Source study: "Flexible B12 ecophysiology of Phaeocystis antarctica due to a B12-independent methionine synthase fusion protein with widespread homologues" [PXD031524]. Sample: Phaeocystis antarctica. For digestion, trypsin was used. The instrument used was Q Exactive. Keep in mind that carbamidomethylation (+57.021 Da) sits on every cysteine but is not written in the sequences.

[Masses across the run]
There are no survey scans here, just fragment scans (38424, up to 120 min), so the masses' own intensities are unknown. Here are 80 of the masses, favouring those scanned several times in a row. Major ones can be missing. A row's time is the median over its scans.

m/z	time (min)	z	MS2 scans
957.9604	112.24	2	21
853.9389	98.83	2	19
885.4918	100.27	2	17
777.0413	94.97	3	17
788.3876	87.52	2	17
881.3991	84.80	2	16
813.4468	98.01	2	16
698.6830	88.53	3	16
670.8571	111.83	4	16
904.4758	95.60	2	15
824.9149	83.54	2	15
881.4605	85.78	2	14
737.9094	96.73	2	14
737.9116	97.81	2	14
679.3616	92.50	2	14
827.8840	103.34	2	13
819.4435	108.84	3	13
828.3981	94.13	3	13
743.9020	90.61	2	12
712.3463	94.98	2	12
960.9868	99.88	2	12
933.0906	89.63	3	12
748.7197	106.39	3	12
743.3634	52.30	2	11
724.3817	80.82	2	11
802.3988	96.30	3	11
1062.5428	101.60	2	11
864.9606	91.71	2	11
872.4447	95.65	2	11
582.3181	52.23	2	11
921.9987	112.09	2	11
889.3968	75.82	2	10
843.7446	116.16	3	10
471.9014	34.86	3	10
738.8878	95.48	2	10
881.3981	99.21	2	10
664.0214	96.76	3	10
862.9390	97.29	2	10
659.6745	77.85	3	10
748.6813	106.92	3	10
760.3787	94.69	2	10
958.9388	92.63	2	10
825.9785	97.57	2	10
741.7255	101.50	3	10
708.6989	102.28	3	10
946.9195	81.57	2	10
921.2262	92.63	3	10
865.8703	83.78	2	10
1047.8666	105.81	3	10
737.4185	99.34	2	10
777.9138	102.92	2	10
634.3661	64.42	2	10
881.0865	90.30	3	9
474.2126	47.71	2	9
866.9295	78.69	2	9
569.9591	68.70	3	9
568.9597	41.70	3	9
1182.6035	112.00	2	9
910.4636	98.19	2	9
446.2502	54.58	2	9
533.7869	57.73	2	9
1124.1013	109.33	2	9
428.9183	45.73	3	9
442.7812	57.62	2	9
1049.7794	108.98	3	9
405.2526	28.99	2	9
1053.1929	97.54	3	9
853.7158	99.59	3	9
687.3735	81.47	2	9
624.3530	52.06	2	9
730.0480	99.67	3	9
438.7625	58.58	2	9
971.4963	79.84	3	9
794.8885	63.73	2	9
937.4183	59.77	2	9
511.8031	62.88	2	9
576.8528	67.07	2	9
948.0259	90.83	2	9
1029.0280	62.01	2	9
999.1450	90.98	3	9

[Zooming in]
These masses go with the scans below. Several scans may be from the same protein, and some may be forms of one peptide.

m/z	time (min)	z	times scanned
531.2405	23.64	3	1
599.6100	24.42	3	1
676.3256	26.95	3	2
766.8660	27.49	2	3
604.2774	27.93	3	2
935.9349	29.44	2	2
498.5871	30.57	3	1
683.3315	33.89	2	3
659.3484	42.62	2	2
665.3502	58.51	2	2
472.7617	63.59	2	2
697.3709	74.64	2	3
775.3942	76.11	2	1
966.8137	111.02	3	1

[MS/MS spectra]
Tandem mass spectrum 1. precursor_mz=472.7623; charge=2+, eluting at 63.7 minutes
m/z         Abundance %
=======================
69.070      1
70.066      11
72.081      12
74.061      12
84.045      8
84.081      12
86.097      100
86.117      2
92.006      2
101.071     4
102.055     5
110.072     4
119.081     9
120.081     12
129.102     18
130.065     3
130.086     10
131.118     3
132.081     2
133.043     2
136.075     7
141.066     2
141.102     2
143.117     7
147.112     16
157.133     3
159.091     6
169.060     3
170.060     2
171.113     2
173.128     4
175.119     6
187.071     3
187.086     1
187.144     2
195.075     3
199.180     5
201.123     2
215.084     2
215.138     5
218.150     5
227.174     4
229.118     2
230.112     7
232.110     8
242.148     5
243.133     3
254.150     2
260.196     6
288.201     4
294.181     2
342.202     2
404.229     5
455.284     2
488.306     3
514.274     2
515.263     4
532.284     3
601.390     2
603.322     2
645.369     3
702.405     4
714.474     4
Putative peptide: EGLLQWAK
Assignment confidence: 99%
From: Calmodulin (PANT1444_LOCUS21147, A0A7S0I5E3)
Interpreted peaks: imm L/I 86.097, y1-H2O 129.102, y1 147.112, imm K-NH3 84.081, y1-NH3 130.086, imm E-H2O 84.045, GL-CO internal 143.117, imm W 159.091, a1 102.055, y3 404.229, LQ internal 242.148, y2 218.150, LL-CO internal 199.180, imm Q 101.071, LL internal 227.174, y4-NH3 515.263, y4 532.284, b2 187.071, y5 645.369, b2-H2O 169.060, y4-H2O 514.274, y2-NH3 201.123, GL internal 171.113

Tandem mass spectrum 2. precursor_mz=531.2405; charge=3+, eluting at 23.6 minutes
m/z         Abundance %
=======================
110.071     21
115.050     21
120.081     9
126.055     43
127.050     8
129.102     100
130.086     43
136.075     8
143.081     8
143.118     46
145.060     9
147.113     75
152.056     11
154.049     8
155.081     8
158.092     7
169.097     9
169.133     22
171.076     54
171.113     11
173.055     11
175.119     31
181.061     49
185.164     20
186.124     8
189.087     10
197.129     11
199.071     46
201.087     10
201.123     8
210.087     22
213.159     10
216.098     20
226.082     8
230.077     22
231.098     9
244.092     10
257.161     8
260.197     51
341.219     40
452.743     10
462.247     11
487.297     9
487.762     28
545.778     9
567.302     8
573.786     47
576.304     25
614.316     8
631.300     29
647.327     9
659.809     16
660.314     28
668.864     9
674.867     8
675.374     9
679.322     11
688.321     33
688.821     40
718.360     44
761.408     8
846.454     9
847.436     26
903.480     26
Putative peptide: ESGGDGDGAKAEEEIK
Assignment confidence: 99%
From: HTH La-type RNA-binding domain-containing protein (PANT1444_LOCUS14113, A0A7S0F0H5)
Interpreted peaks: y1-H2O 129.102, y1 147.113, y2 260.197, y11++ 573.786, b2-H2O 199.071, y6 718.360, y1-NH3 130.086, y14++ isotope 688.821, y14++ 688.321, y12++ 631.300, y9++ 487.762, GGD internal 230.077, y13++ 659.809, y14-H2O++ 679.322, a2 189.087, DGA internal 244.092, y5 647.327, y7 846.454, GAK internal 257.161

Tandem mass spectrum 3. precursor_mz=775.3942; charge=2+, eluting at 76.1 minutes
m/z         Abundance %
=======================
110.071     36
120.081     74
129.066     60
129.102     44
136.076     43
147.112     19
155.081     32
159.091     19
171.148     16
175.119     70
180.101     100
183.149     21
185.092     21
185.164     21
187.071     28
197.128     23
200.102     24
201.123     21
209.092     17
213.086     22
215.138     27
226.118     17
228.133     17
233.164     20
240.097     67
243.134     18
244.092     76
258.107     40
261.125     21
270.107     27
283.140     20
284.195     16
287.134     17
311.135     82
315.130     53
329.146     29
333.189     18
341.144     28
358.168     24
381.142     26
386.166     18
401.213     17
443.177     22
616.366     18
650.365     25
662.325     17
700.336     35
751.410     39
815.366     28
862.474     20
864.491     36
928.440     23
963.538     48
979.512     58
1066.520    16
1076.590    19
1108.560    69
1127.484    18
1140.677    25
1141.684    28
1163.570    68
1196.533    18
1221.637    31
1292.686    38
Putative peptide: EQALEDLTAQYIR
Assignment confidence: 99%
From: Calmodulin (PANT1444_LOCUS21147, A0A7S0I5E3)
Interpreted peaks: b3-H2O 311.135, y1 175.119, y9 1108.560, b2-H2O 240.097, y8 979.512, imm Y 136.076, b2 258.107, y6 751.410, y11 1292.686, y7 864.491, y10 1221.637, b3 329.146, y5 650.365

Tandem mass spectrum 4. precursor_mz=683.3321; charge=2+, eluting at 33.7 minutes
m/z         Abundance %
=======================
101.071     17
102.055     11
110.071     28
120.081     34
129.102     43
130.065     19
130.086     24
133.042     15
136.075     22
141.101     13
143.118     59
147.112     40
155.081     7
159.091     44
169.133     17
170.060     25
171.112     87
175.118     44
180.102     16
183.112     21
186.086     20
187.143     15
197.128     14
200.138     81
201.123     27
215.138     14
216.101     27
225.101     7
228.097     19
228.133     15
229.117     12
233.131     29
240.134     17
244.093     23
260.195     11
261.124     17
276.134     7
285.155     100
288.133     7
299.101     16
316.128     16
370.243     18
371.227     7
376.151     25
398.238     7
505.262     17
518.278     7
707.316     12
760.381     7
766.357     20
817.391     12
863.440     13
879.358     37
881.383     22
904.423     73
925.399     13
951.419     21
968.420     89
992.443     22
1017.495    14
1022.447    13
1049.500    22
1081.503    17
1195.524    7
Putative peptide: VANISDTM(+15.99)EELK
Assignment confidence: 99%
From: Calmodulin (PANT1444_LOCUS21147, A0A7S0I5E3)
Interpreted peaks: b3 285.155, y8 968.420, b2 171.112, y8-CH4SO 904.423, a2 143.118, y1-H2O 129.102, y1 147.112, y1-NH3 130.086, y7 881.383, y6 766.357, a4 370.243, y9 1081.503, y7-CH4SO 817.391, y2 260.195, imm E 102.055, y3-H2O 371.227, y4 518.278, b4 398.238

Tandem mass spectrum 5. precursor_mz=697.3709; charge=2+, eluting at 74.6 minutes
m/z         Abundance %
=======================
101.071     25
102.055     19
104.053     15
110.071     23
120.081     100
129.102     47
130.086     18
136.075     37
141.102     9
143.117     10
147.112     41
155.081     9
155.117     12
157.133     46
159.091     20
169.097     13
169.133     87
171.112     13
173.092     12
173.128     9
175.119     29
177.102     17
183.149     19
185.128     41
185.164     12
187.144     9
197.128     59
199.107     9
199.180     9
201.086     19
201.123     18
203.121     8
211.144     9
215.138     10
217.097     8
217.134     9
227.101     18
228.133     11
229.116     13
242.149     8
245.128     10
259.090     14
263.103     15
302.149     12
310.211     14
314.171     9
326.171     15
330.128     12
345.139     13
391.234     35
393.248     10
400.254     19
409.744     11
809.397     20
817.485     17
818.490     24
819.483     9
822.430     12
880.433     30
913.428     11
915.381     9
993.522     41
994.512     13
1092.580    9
Putative peptide: GFPVLATTSEPFK
Assignment confidence: 99%
From: Ribosome maturation factor RimP (PANT1444_LOCUS15094, A0A7S0F0Y2)
Interpreted peaks: imm F 120.081, y1-H2O 129.102, y9 993.522, y1 147.112, y3 391.234, y8 880.433, y7 809.397, imm E 102.055, y1-NH3 130.086, a2 177.102, PVL internal 310.211, b3 302.149, y10 1092.580

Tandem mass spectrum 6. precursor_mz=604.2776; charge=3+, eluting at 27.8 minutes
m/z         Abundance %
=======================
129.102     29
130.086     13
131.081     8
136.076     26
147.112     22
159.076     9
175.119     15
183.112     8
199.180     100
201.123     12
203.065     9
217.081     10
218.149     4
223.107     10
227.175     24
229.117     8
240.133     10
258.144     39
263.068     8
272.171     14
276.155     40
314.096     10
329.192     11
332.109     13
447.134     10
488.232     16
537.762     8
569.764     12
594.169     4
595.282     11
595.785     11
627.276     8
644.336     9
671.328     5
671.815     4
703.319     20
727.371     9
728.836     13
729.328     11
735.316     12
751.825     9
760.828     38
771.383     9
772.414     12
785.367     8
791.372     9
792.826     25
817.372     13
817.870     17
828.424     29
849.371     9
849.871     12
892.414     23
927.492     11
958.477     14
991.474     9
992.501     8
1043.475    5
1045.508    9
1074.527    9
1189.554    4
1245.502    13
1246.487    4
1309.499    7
Putative peptide: ILDSEDM(+15.99)VTM(+15.99)RPDEK
Assignment confidence: 99%
From: Calmodulin (PANT1444_LOCUS21147, A0A7S0I5E3)
Interpreted peaks: a2 199.180, y2 276.155, y2-H2O 258.144, y13-CH4SO++ 760.828, y1-H2O 129.102, y7-CH4SO 828.424, y13++ 792.826, b2 227.175, y7 892.414, y1 147.112, y12-CH4SO++ 703.319, y14-CH4SO++ isotope 817.870, y4 488.232, y14-CH4SO++ 817.372, DSE internal 332.109, y1-NH3 130.086, VT internal 201.123, y9++ 569.764, y14++ isotope 849.871, y12++ 735.316, y10-CH4SO++ isotope 595.785, y10-CH4SO++ 595.282, y8-CH4SO 927.492, DSE-H2O internal 314.096, SE internal 217.081, DSED internal 447.134, y5 644.336, y6 791.372, y9-CH4SO 1074.527, y8 991.474, DS internal 203.065, y14++ 849.371, y6-CH4SO 727.371, y10++ 627.276, y9-CH4SO++ 537.762, LD internal 229.117, DM(+15.99) internal 263.068, VT-H2O internal 183.112, y10-CH4SO 1189.554

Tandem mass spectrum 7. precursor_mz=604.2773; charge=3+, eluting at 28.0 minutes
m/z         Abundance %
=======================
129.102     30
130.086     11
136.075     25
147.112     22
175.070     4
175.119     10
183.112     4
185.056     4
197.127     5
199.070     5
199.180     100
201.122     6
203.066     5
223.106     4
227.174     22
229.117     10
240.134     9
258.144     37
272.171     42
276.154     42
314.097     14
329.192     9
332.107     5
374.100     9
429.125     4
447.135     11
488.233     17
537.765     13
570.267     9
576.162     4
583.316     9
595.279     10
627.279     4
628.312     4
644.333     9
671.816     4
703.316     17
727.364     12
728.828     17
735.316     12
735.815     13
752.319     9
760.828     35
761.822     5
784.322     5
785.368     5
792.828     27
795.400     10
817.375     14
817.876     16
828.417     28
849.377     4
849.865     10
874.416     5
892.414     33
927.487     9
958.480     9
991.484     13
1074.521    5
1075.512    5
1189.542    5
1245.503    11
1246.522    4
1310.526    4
The same precursor as scan 6 and at about the same time. Shared peaks include scan 6's y4, y5, y7, y8, y10++, y12++, y13++ and y14++.
Putative peptide: ILDSEDM(+15.99)VTM(+15.99)RPDEK
Assignment confidence: 99%
From: Calmodulin (PANT1444_LOCUS21147, A0A7S0I5E3)
Interpreted peaks: a2 199.180, y2 276.154, y2-H2O 258.144, y13-CH4SO++ 760.828, y7 892.414, y1-H2O 129.102, y7-CH4SO 828.417, y13++ 792.828, b2 227.174, y1 147.112, y12-CH4SO++ 703.316, y4 488.233, y14-CH4SO++ isotope 817.876, DSE-H2O internal 314.097, y14-CH4SO++ 817.375, y8 991.484, y12++ isotope 735.815, y12++ 735.316, y1-NH3 130.086, DSED internal 447.135, y10-CH4SO++ 595.279, LD internal 229.117, y8-CH4SO 927.487, y5 644.333, VT internal 201.122, y10-CH4SO 1189.542, DS internal 203.066, DSE internal 332.107, y13-NH3++ 784.322, y9-CH4SO 1074.521, y10++ 627.279, y14++ 849.377, DS-H2O internal 185.056, DS-CO internal 175.070, VT-H2O internal 183.112

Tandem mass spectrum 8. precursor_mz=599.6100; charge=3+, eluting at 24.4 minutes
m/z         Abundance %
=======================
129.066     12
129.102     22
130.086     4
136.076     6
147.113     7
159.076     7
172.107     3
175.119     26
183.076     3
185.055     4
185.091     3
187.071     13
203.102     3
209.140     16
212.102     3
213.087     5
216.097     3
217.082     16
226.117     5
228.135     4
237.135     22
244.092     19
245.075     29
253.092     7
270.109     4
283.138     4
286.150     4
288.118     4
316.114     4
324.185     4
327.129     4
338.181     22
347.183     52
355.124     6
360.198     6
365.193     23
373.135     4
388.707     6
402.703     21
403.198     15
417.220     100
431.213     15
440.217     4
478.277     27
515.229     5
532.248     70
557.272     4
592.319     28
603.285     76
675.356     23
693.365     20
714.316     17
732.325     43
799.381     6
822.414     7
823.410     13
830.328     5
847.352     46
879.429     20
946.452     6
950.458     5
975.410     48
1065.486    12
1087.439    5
Putative peptide: HVQLNTEGADEADGGQR
Assignment confidence: 99%
From: SET domain-containing protein (PANT1444_LOCUS1124, A0A7S0DXE9)
Interpreted peaks: y4 417.220, y6 603.285, y5 532.248, b6++ 347.183, y10 975.410, y8 847.352, y7 732.325, DE internal 245.075, b5 592.319, b4 478.277, y1 175.119, b3 365.193, b6-H2O 675.356, b6-H2O++ 338.181, b2 237.135, b7-H2O++ 402.703, b8 879.429, b6 693.365, GAD internal 244.092, y7-H2O 714.316, DE-CO internal 217.082, a2 209.140, b8-H2O++ 431.213, b7-NH3++ 403.198, EG internal 187.071, GA internal 129.066, b10 1065.486, b7 822.414, EG-CO internal 159.076, y3 360.198, b9 950.458, y8-NH3 830.328, b8++ 440.217, EGAD internal 373.135, TEG internal 288.118, TEG-H2O internal 270.109, y2-NH3 286.150, ADE internal 316.114, VQ internal 228.135, NT internal 216.097

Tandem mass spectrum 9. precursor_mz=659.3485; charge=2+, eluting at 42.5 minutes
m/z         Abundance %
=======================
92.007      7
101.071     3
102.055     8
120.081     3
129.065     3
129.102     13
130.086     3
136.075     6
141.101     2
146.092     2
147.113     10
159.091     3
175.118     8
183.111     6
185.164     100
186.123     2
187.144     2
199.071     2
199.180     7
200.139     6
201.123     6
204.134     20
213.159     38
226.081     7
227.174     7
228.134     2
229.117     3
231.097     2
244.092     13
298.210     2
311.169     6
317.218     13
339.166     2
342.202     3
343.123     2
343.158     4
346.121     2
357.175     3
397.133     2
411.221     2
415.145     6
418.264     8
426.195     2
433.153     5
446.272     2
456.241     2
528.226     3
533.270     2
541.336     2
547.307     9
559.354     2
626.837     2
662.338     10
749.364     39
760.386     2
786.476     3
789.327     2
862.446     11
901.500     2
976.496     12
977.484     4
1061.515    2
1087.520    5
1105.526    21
Putative peptide: LVENISDETLGK
Assignment confidence: 99%
From: Calmodulin (PANT1444_LOCUS21147, A0A7S0I5E3)
Interpreted peaks: a2 185.164, y7 749.364, b2 213.159, y10 1105.526, y2 204.134, y1-H2O 129.102, EN internal 244.092, y3 317.218, y9 976.496, y8 862.446, y1 147.113, y6 662.338, y5 547.307, y4 418.264, imm E 102.055, EN-H2O internal 226.081, NI-CO internal 200.139, IS-H2O internal 183.111, IS internal 201.123, SDET internal 433.153, y10-H2O 1087.520, VEN internal 343.158, b3 342.202, ENI internal 357.175, VE internal 229.117, y1-NH3 130.086, b4 456.241, NI internal 228.134, y2-H2O 186.123, ENI-H2O internal 339.166, DET internal 346.121, ET internal 231.097

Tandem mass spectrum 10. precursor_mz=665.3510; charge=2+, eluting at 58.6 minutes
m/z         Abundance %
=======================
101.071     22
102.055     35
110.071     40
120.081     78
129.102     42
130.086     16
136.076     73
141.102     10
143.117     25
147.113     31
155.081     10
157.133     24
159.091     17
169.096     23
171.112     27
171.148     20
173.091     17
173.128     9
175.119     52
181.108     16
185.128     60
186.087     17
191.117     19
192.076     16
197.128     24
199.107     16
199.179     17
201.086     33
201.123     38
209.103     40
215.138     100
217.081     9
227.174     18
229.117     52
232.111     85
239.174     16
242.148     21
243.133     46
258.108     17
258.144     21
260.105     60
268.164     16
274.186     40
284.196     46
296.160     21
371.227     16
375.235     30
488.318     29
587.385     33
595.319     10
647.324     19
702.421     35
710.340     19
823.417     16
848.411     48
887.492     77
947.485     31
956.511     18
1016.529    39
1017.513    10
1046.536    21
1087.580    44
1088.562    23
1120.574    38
Putative peptide: ELAEGQDVLSLR
Assignment confidence: 99%
From: HTH La-type RNA-binding domain-containing protein (PANT1444_LOCUS14113, A0A7S0F0H5)
Interpreted peaks: a2 215.138, y8 887.492, y1 175.119, b2 243.133, y10 1087.580, y9 1016.529, a1 102.055, y6 702.421, y5 587.385, y3 375.235, y4 488.318, imm Q 101.071, b3-H2O 296.160, AEG internal 258.108

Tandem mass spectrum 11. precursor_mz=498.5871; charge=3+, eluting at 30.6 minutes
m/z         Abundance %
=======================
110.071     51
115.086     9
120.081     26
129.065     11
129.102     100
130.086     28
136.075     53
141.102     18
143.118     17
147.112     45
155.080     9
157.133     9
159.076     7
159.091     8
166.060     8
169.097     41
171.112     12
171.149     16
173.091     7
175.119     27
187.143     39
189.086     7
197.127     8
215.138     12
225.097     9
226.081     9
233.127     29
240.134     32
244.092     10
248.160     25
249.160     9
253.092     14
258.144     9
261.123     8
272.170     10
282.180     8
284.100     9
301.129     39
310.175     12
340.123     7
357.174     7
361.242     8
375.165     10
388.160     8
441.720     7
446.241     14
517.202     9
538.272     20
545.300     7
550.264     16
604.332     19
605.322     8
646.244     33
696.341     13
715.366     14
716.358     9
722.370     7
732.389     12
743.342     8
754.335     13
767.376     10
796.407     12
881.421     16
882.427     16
Putative peptide: APAIPYNAGTPHER
Assignment confidence: 99%
From: Ataxin 2 SM domain-containing protein (PANT1444_LOCUS13204, A0A7S0HSR3)
Interpreted peaks: imm Y 136.075, imm H 110.071, b2 169.097, b3 240.134, y1 175.119, y4 538.272, a2 141.102, y8 isotope 882.427, y8 881.421, y6 696.341, PYN internal 375.165, y7 767.376, PAI internal 282.180
Probably mixed in: YHSEEIQNEITK [z=3] - y1 147.112, y2 248.160, b2 301.129, y3 361.242, b3 388.160, b4 517.202, y5 604.332, b5 646.244, y6 732.389

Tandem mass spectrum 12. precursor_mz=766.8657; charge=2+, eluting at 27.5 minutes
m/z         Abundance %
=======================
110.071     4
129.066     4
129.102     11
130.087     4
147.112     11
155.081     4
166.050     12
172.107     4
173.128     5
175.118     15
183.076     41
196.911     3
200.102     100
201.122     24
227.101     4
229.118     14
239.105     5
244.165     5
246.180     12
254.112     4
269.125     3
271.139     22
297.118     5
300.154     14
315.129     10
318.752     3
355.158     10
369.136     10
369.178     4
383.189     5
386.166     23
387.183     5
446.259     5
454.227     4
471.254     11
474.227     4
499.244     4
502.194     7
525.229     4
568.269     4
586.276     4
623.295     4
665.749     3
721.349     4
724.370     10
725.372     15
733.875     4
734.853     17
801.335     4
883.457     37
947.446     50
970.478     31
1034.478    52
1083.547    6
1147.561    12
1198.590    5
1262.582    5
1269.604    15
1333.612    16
Putative peptide: AQADISPEQM(+15.99)AEVK
Assignment confidence: 99%
From: Calmodulin (PANT1444_LOCUS21147, A0A7S0I5E3)
Interpreted peaks: b2 200.102, y9 1034.478, y8 947.446, b2-NH3 183.076, y9-CH4SO 970.478, IS internal 201.122, b4 386.166, b3 271.139, y12 1333.612, DI internal 229.118, ADI internal 300.154, y2 246.180, y10 1147.561, y1-H2O 129.102, y1 147.112, a5 471.254, PEQ internal 355.158, QAD internal 315.129, b4-NH3 369.136, PEQM(+15.99) internal 502.194, y11-CH4SO 1198.590, y11 1262.582, IS-CO internal 173.128, y4 446.259, ADIS internal 387.183, y6 721.349, b5 499.244, b3-NH3 254.112, y8++ 474.227, PE internal 227.101, b6 586.276, y1-NH3 130.087, a2 172.107, b6-H2O 568.269

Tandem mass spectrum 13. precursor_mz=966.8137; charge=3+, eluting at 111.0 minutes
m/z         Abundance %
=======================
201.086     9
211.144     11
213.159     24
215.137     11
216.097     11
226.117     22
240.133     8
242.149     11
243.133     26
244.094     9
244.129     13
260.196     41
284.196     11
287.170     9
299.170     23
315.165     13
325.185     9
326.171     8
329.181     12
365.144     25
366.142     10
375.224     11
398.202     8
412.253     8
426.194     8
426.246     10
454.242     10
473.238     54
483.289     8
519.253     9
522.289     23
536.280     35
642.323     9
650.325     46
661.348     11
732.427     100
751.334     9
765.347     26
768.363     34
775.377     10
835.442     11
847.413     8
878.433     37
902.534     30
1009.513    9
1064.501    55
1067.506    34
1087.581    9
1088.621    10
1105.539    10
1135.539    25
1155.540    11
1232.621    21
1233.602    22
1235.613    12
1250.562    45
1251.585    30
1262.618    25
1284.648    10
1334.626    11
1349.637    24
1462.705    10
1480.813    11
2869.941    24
Putative peptide: QGLIAPAQELNDWLVDAGELDNPYTR
Assignment confidence: 90%
From: Calmodulin (PANT1444_LOCUS21147, A0A7S0I5E3)
Interpreted peaks: y9 1064.501, y5 650.325, y11 1250.562, y7 878.433, y4 536.280, y6 765.347, y10 1135.539, y12 1349.637, b3 299.170, b12-NH3 1233.602, b12-H2O 1232.621, GLI internal 284.196, y13 1462.705, y4-NH3 519.253, b5 483.289, PAQE internal 426.194, b4 412.253, APA internal 240.133

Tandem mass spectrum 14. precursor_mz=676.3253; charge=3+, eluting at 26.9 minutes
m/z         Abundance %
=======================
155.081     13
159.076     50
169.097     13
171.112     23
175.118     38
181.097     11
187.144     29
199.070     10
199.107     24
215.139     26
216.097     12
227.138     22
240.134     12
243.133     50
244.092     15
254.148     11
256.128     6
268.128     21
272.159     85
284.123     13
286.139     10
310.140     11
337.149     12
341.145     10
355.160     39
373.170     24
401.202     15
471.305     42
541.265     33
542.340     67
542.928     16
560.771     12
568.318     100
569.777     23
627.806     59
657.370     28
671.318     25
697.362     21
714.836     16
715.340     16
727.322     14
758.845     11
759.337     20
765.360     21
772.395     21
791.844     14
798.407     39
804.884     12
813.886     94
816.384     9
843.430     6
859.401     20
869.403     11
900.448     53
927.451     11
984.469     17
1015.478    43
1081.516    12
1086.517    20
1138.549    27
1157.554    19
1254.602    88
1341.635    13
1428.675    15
Putative peptide: SALEPTSSPAADGADDAPAKR
Assignment confidence: 99%
From: Uncharacterized protein (PANT1444_LOCUS7741, A0A7S0EGE4)
Interpreted peaks: y17++ 813.886, y13 1254.602, b3 272.159, y5 542.340, y13++ 627.806, y9 900.448, LE internal 243.133, b2 159.076, y10 1015.478, y4 471.305, PAAD internal 355.160, y1 175.118, y6 657.370, y14++ 671.318, PT internal 199.107, PTSS internal 373.170, PT-CO internal 171.112, y16++ 765.360, PTS-H2O internal 268.128, y7 772.395, y11 1086.517, y12 1157.554, y15++ isotope 715.340, y15++ 714.836, y15 1428.675, b4 401.202, ADG internal 244.092, y14 1341.635, PA internal 169.097, DAP internal 284.123, PAA internal 240.134, y17-H2O++ 804.884, y18-H2O++ 869.403, b3-H2O 254.148, PT-H2O internal 181.097, PTS internal 286.139, y8 843.430, SPA internal 256.128
Probably mixed in: TLGPGETEPPAGAR [z=2] - b2 215.139, y6 568.318, y7 697.362, y8 798.407, y9 927.451, y10 984.469, y12 1138.549

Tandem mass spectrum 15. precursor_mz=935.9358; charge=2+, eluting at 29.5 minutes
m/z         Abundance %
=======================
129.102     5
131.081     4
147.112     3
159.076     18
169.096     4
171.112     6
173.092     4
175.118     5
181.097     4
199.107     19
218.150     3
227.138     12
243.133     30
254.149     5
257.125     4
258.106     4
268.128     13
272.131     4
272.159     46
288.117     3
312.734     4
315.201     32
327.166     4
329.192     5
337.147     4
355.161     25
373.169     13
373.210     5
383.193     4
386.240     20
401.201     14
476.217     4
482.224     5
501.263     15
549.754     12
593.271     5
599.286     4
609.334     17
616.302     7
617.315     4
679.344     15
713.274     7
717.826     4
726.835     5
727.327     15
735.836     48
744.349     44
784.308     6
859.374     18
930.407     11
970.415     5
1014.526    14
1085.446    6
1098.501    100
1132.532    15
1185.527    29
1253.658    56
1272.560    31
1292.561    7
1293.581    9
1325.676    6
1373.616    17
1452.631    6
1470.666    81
Relative to scan 14, the neutral mass is about 156.10 Da lighter. Shared peaks include scan 14's b2, b3 and b4. Shifted by that mass: scan 14's y4 to 315.201 (y3 here), y5 to 386.240 (y4 here), y6 to 501.263 (y5 here), y9 to 744.349 (y8 here), y10 to 859.374 (y9 here).
Putative peptide: SALEPTSSPAADGADDAPAK
Assignment confidence: 99%
From: Uncharacterized protein (PANT1444_LOCUS7741, A0A7S0EGE4)
Interpreted peaks: y12 1098.501, y16 1470.666, y16++ 735.836, b3 272.159, y8 744.349, y3 315.201, y14 1272.560, LE internal 243.133, y13 1185.527, PAAD internal 355.161, y4 386.240, PT internal 199.107, b2 159.076, y9 859.374, y15 1373.616, y8-NH3 727.327, y5 501.263, b4 401.201, PTSS internal 373.169, y12++ 549.754, y10 930.407, PT-CO internal 171.112, b3-H2O 254.149, y13++ 593.271, y16-H2O++ 726.835, y1-H2O 129.102, PT-H2O internal 181.097, b4-H2O 383.193, PA internal 169.096, SPAA internal 327.166, a2 131.081, AAD internal 258.106, y1 147.112, y2 218.150

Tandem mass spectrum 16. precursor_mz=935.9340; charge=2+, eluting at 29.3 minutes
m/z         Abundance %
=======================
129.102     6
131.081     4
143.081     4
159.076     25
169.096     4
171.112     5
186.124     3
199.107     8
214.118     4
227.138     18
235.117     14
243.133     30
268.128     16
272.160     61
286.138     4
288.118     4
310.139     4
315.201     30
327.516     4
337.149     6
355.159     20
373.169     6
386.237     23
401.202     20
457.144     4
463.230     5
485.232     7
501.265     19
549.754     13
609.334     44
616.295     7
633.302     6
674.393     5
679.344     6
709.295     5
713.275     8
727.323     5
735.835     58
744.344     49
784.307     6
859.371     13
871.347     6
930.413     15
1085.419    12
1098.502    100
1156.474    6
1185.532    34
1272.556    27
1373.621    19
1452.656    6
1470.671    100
Same precursor as scan 15 and at about the same time. Shared peaks include scan 15's y10, y12, y12++, y13, y14, y15, y16 and y16++.
Putative peptide: SALEPTSSPAADGADDAPAK
Assignment confidence: 99%
From: Uncharacterized protein (PANT1444_LOCUS7741, A0A7S0EGE4)
Interpreted peaks: y16 1470.671, y12 1098.502, b3 272.160, y16++ 735.835, y8 744.344, y13 1185.532, y3 315.201, LE internal 243.133, y14 1272.556, b2 159.076, y4 386.237, b4 401.202, PAAD internal 355.159, y15 1373.621, y5 501.265, PTS-H2O internal 268.128, y10 930.413, y12++ 549.754, y9 859.371, PT internal 199.107, y6 616.295, PTSS internal 373.169, y1-H2O 129.102, y16-H2O 1452.656, PT-CO internal 171.112, y8-NH3 727.323, PTS internal 286.138, a2 131.081, PA internal 169.096, AA internal 143.081

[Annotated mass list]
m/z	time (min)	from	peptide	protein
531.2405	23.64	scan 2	ESGGDGDGAKAEEEIK	HTH La-type RNA-binding domain-containing protein (A0A7S0F0H5)
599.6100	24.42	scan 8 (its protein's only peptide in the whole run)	HVQLNTEGADEADGGQR	SET domain-containing protein (A0A7S0DXE9) (rests on one peptide)
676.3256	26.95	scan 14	SALEPTSSPAADGADDAPAKR	Uncharacterized protein (A0A7S0EGE4)
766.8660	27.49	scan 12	AQADISPEQM(+15.99)AEVK	Calmodulin (A0A7S0I5E3)
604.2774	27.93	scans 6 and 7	ILDSEDM(+15.99)VTM(+15.99)RPDEK	Calmodulin (A0A7S0I5E3)
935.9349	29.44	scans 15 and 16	SALEPTSSPAADGADDAPAK	Uncharacterized protein (A0A7S0EGE4)
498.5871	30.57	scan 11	APAIPYNAGTPHER	Ataxin 2 SM domain-containing protein (A0A7S0HSR3)
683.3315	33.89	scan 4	VANISDTM(+15.99)EELK	Calmodulin (A0A7S0I5E3)
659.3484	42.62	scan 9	LVENISDETLGK	Calmodulin (A0A7S0I5E3)
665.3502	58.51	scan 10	ELAEGQDVLSLR	HTH La-type RNA-binding domain-containing protein (A0A7S0F0H5)
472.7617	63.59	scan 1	EGLLQWAK	Calmodulin (A0A7S0I5E3)
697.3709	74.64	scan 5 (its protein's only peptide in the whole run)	GFPVLATTSEPFK	Ribosome maturation factor RimP (A0A7S0F0Y2) (rests on one peptide)
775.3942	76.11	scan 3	EQALEDLTAQYIR	Calmodulin (A0A7S0I5E3)
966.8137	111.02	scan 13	QGLIAPAQELNDWLVDAGELDNPYTR	Calmodulin (A0A7S0I5E3)

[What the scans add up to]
- Scans 1, 3, 4, 6, 7, 9, 12 and 13: 7 peptides of Calmodulin (PANT1444_LOCUS21147, A0A7S0I5E3). These scans cover residues 61-72, 145-152, 220-234, 267-279, 644-655, 855-880 and 911-924 of its 1058 residues.
- Scans 2 and 10: 2 peptides of HTH La-type RNA-binding domain-containing protein (PANT1444_LOCUS14113, A0A7S0F0H5). These scans cover residues 275-290 and 301-312 of its 390 residues.
- Scans 14, 15 and 16: 2 peptides of Uncharacterized protein (PANT1444_LOCUS7741, A0A7S0EGE4). These scans cover residues 39-59 of its 469 residues.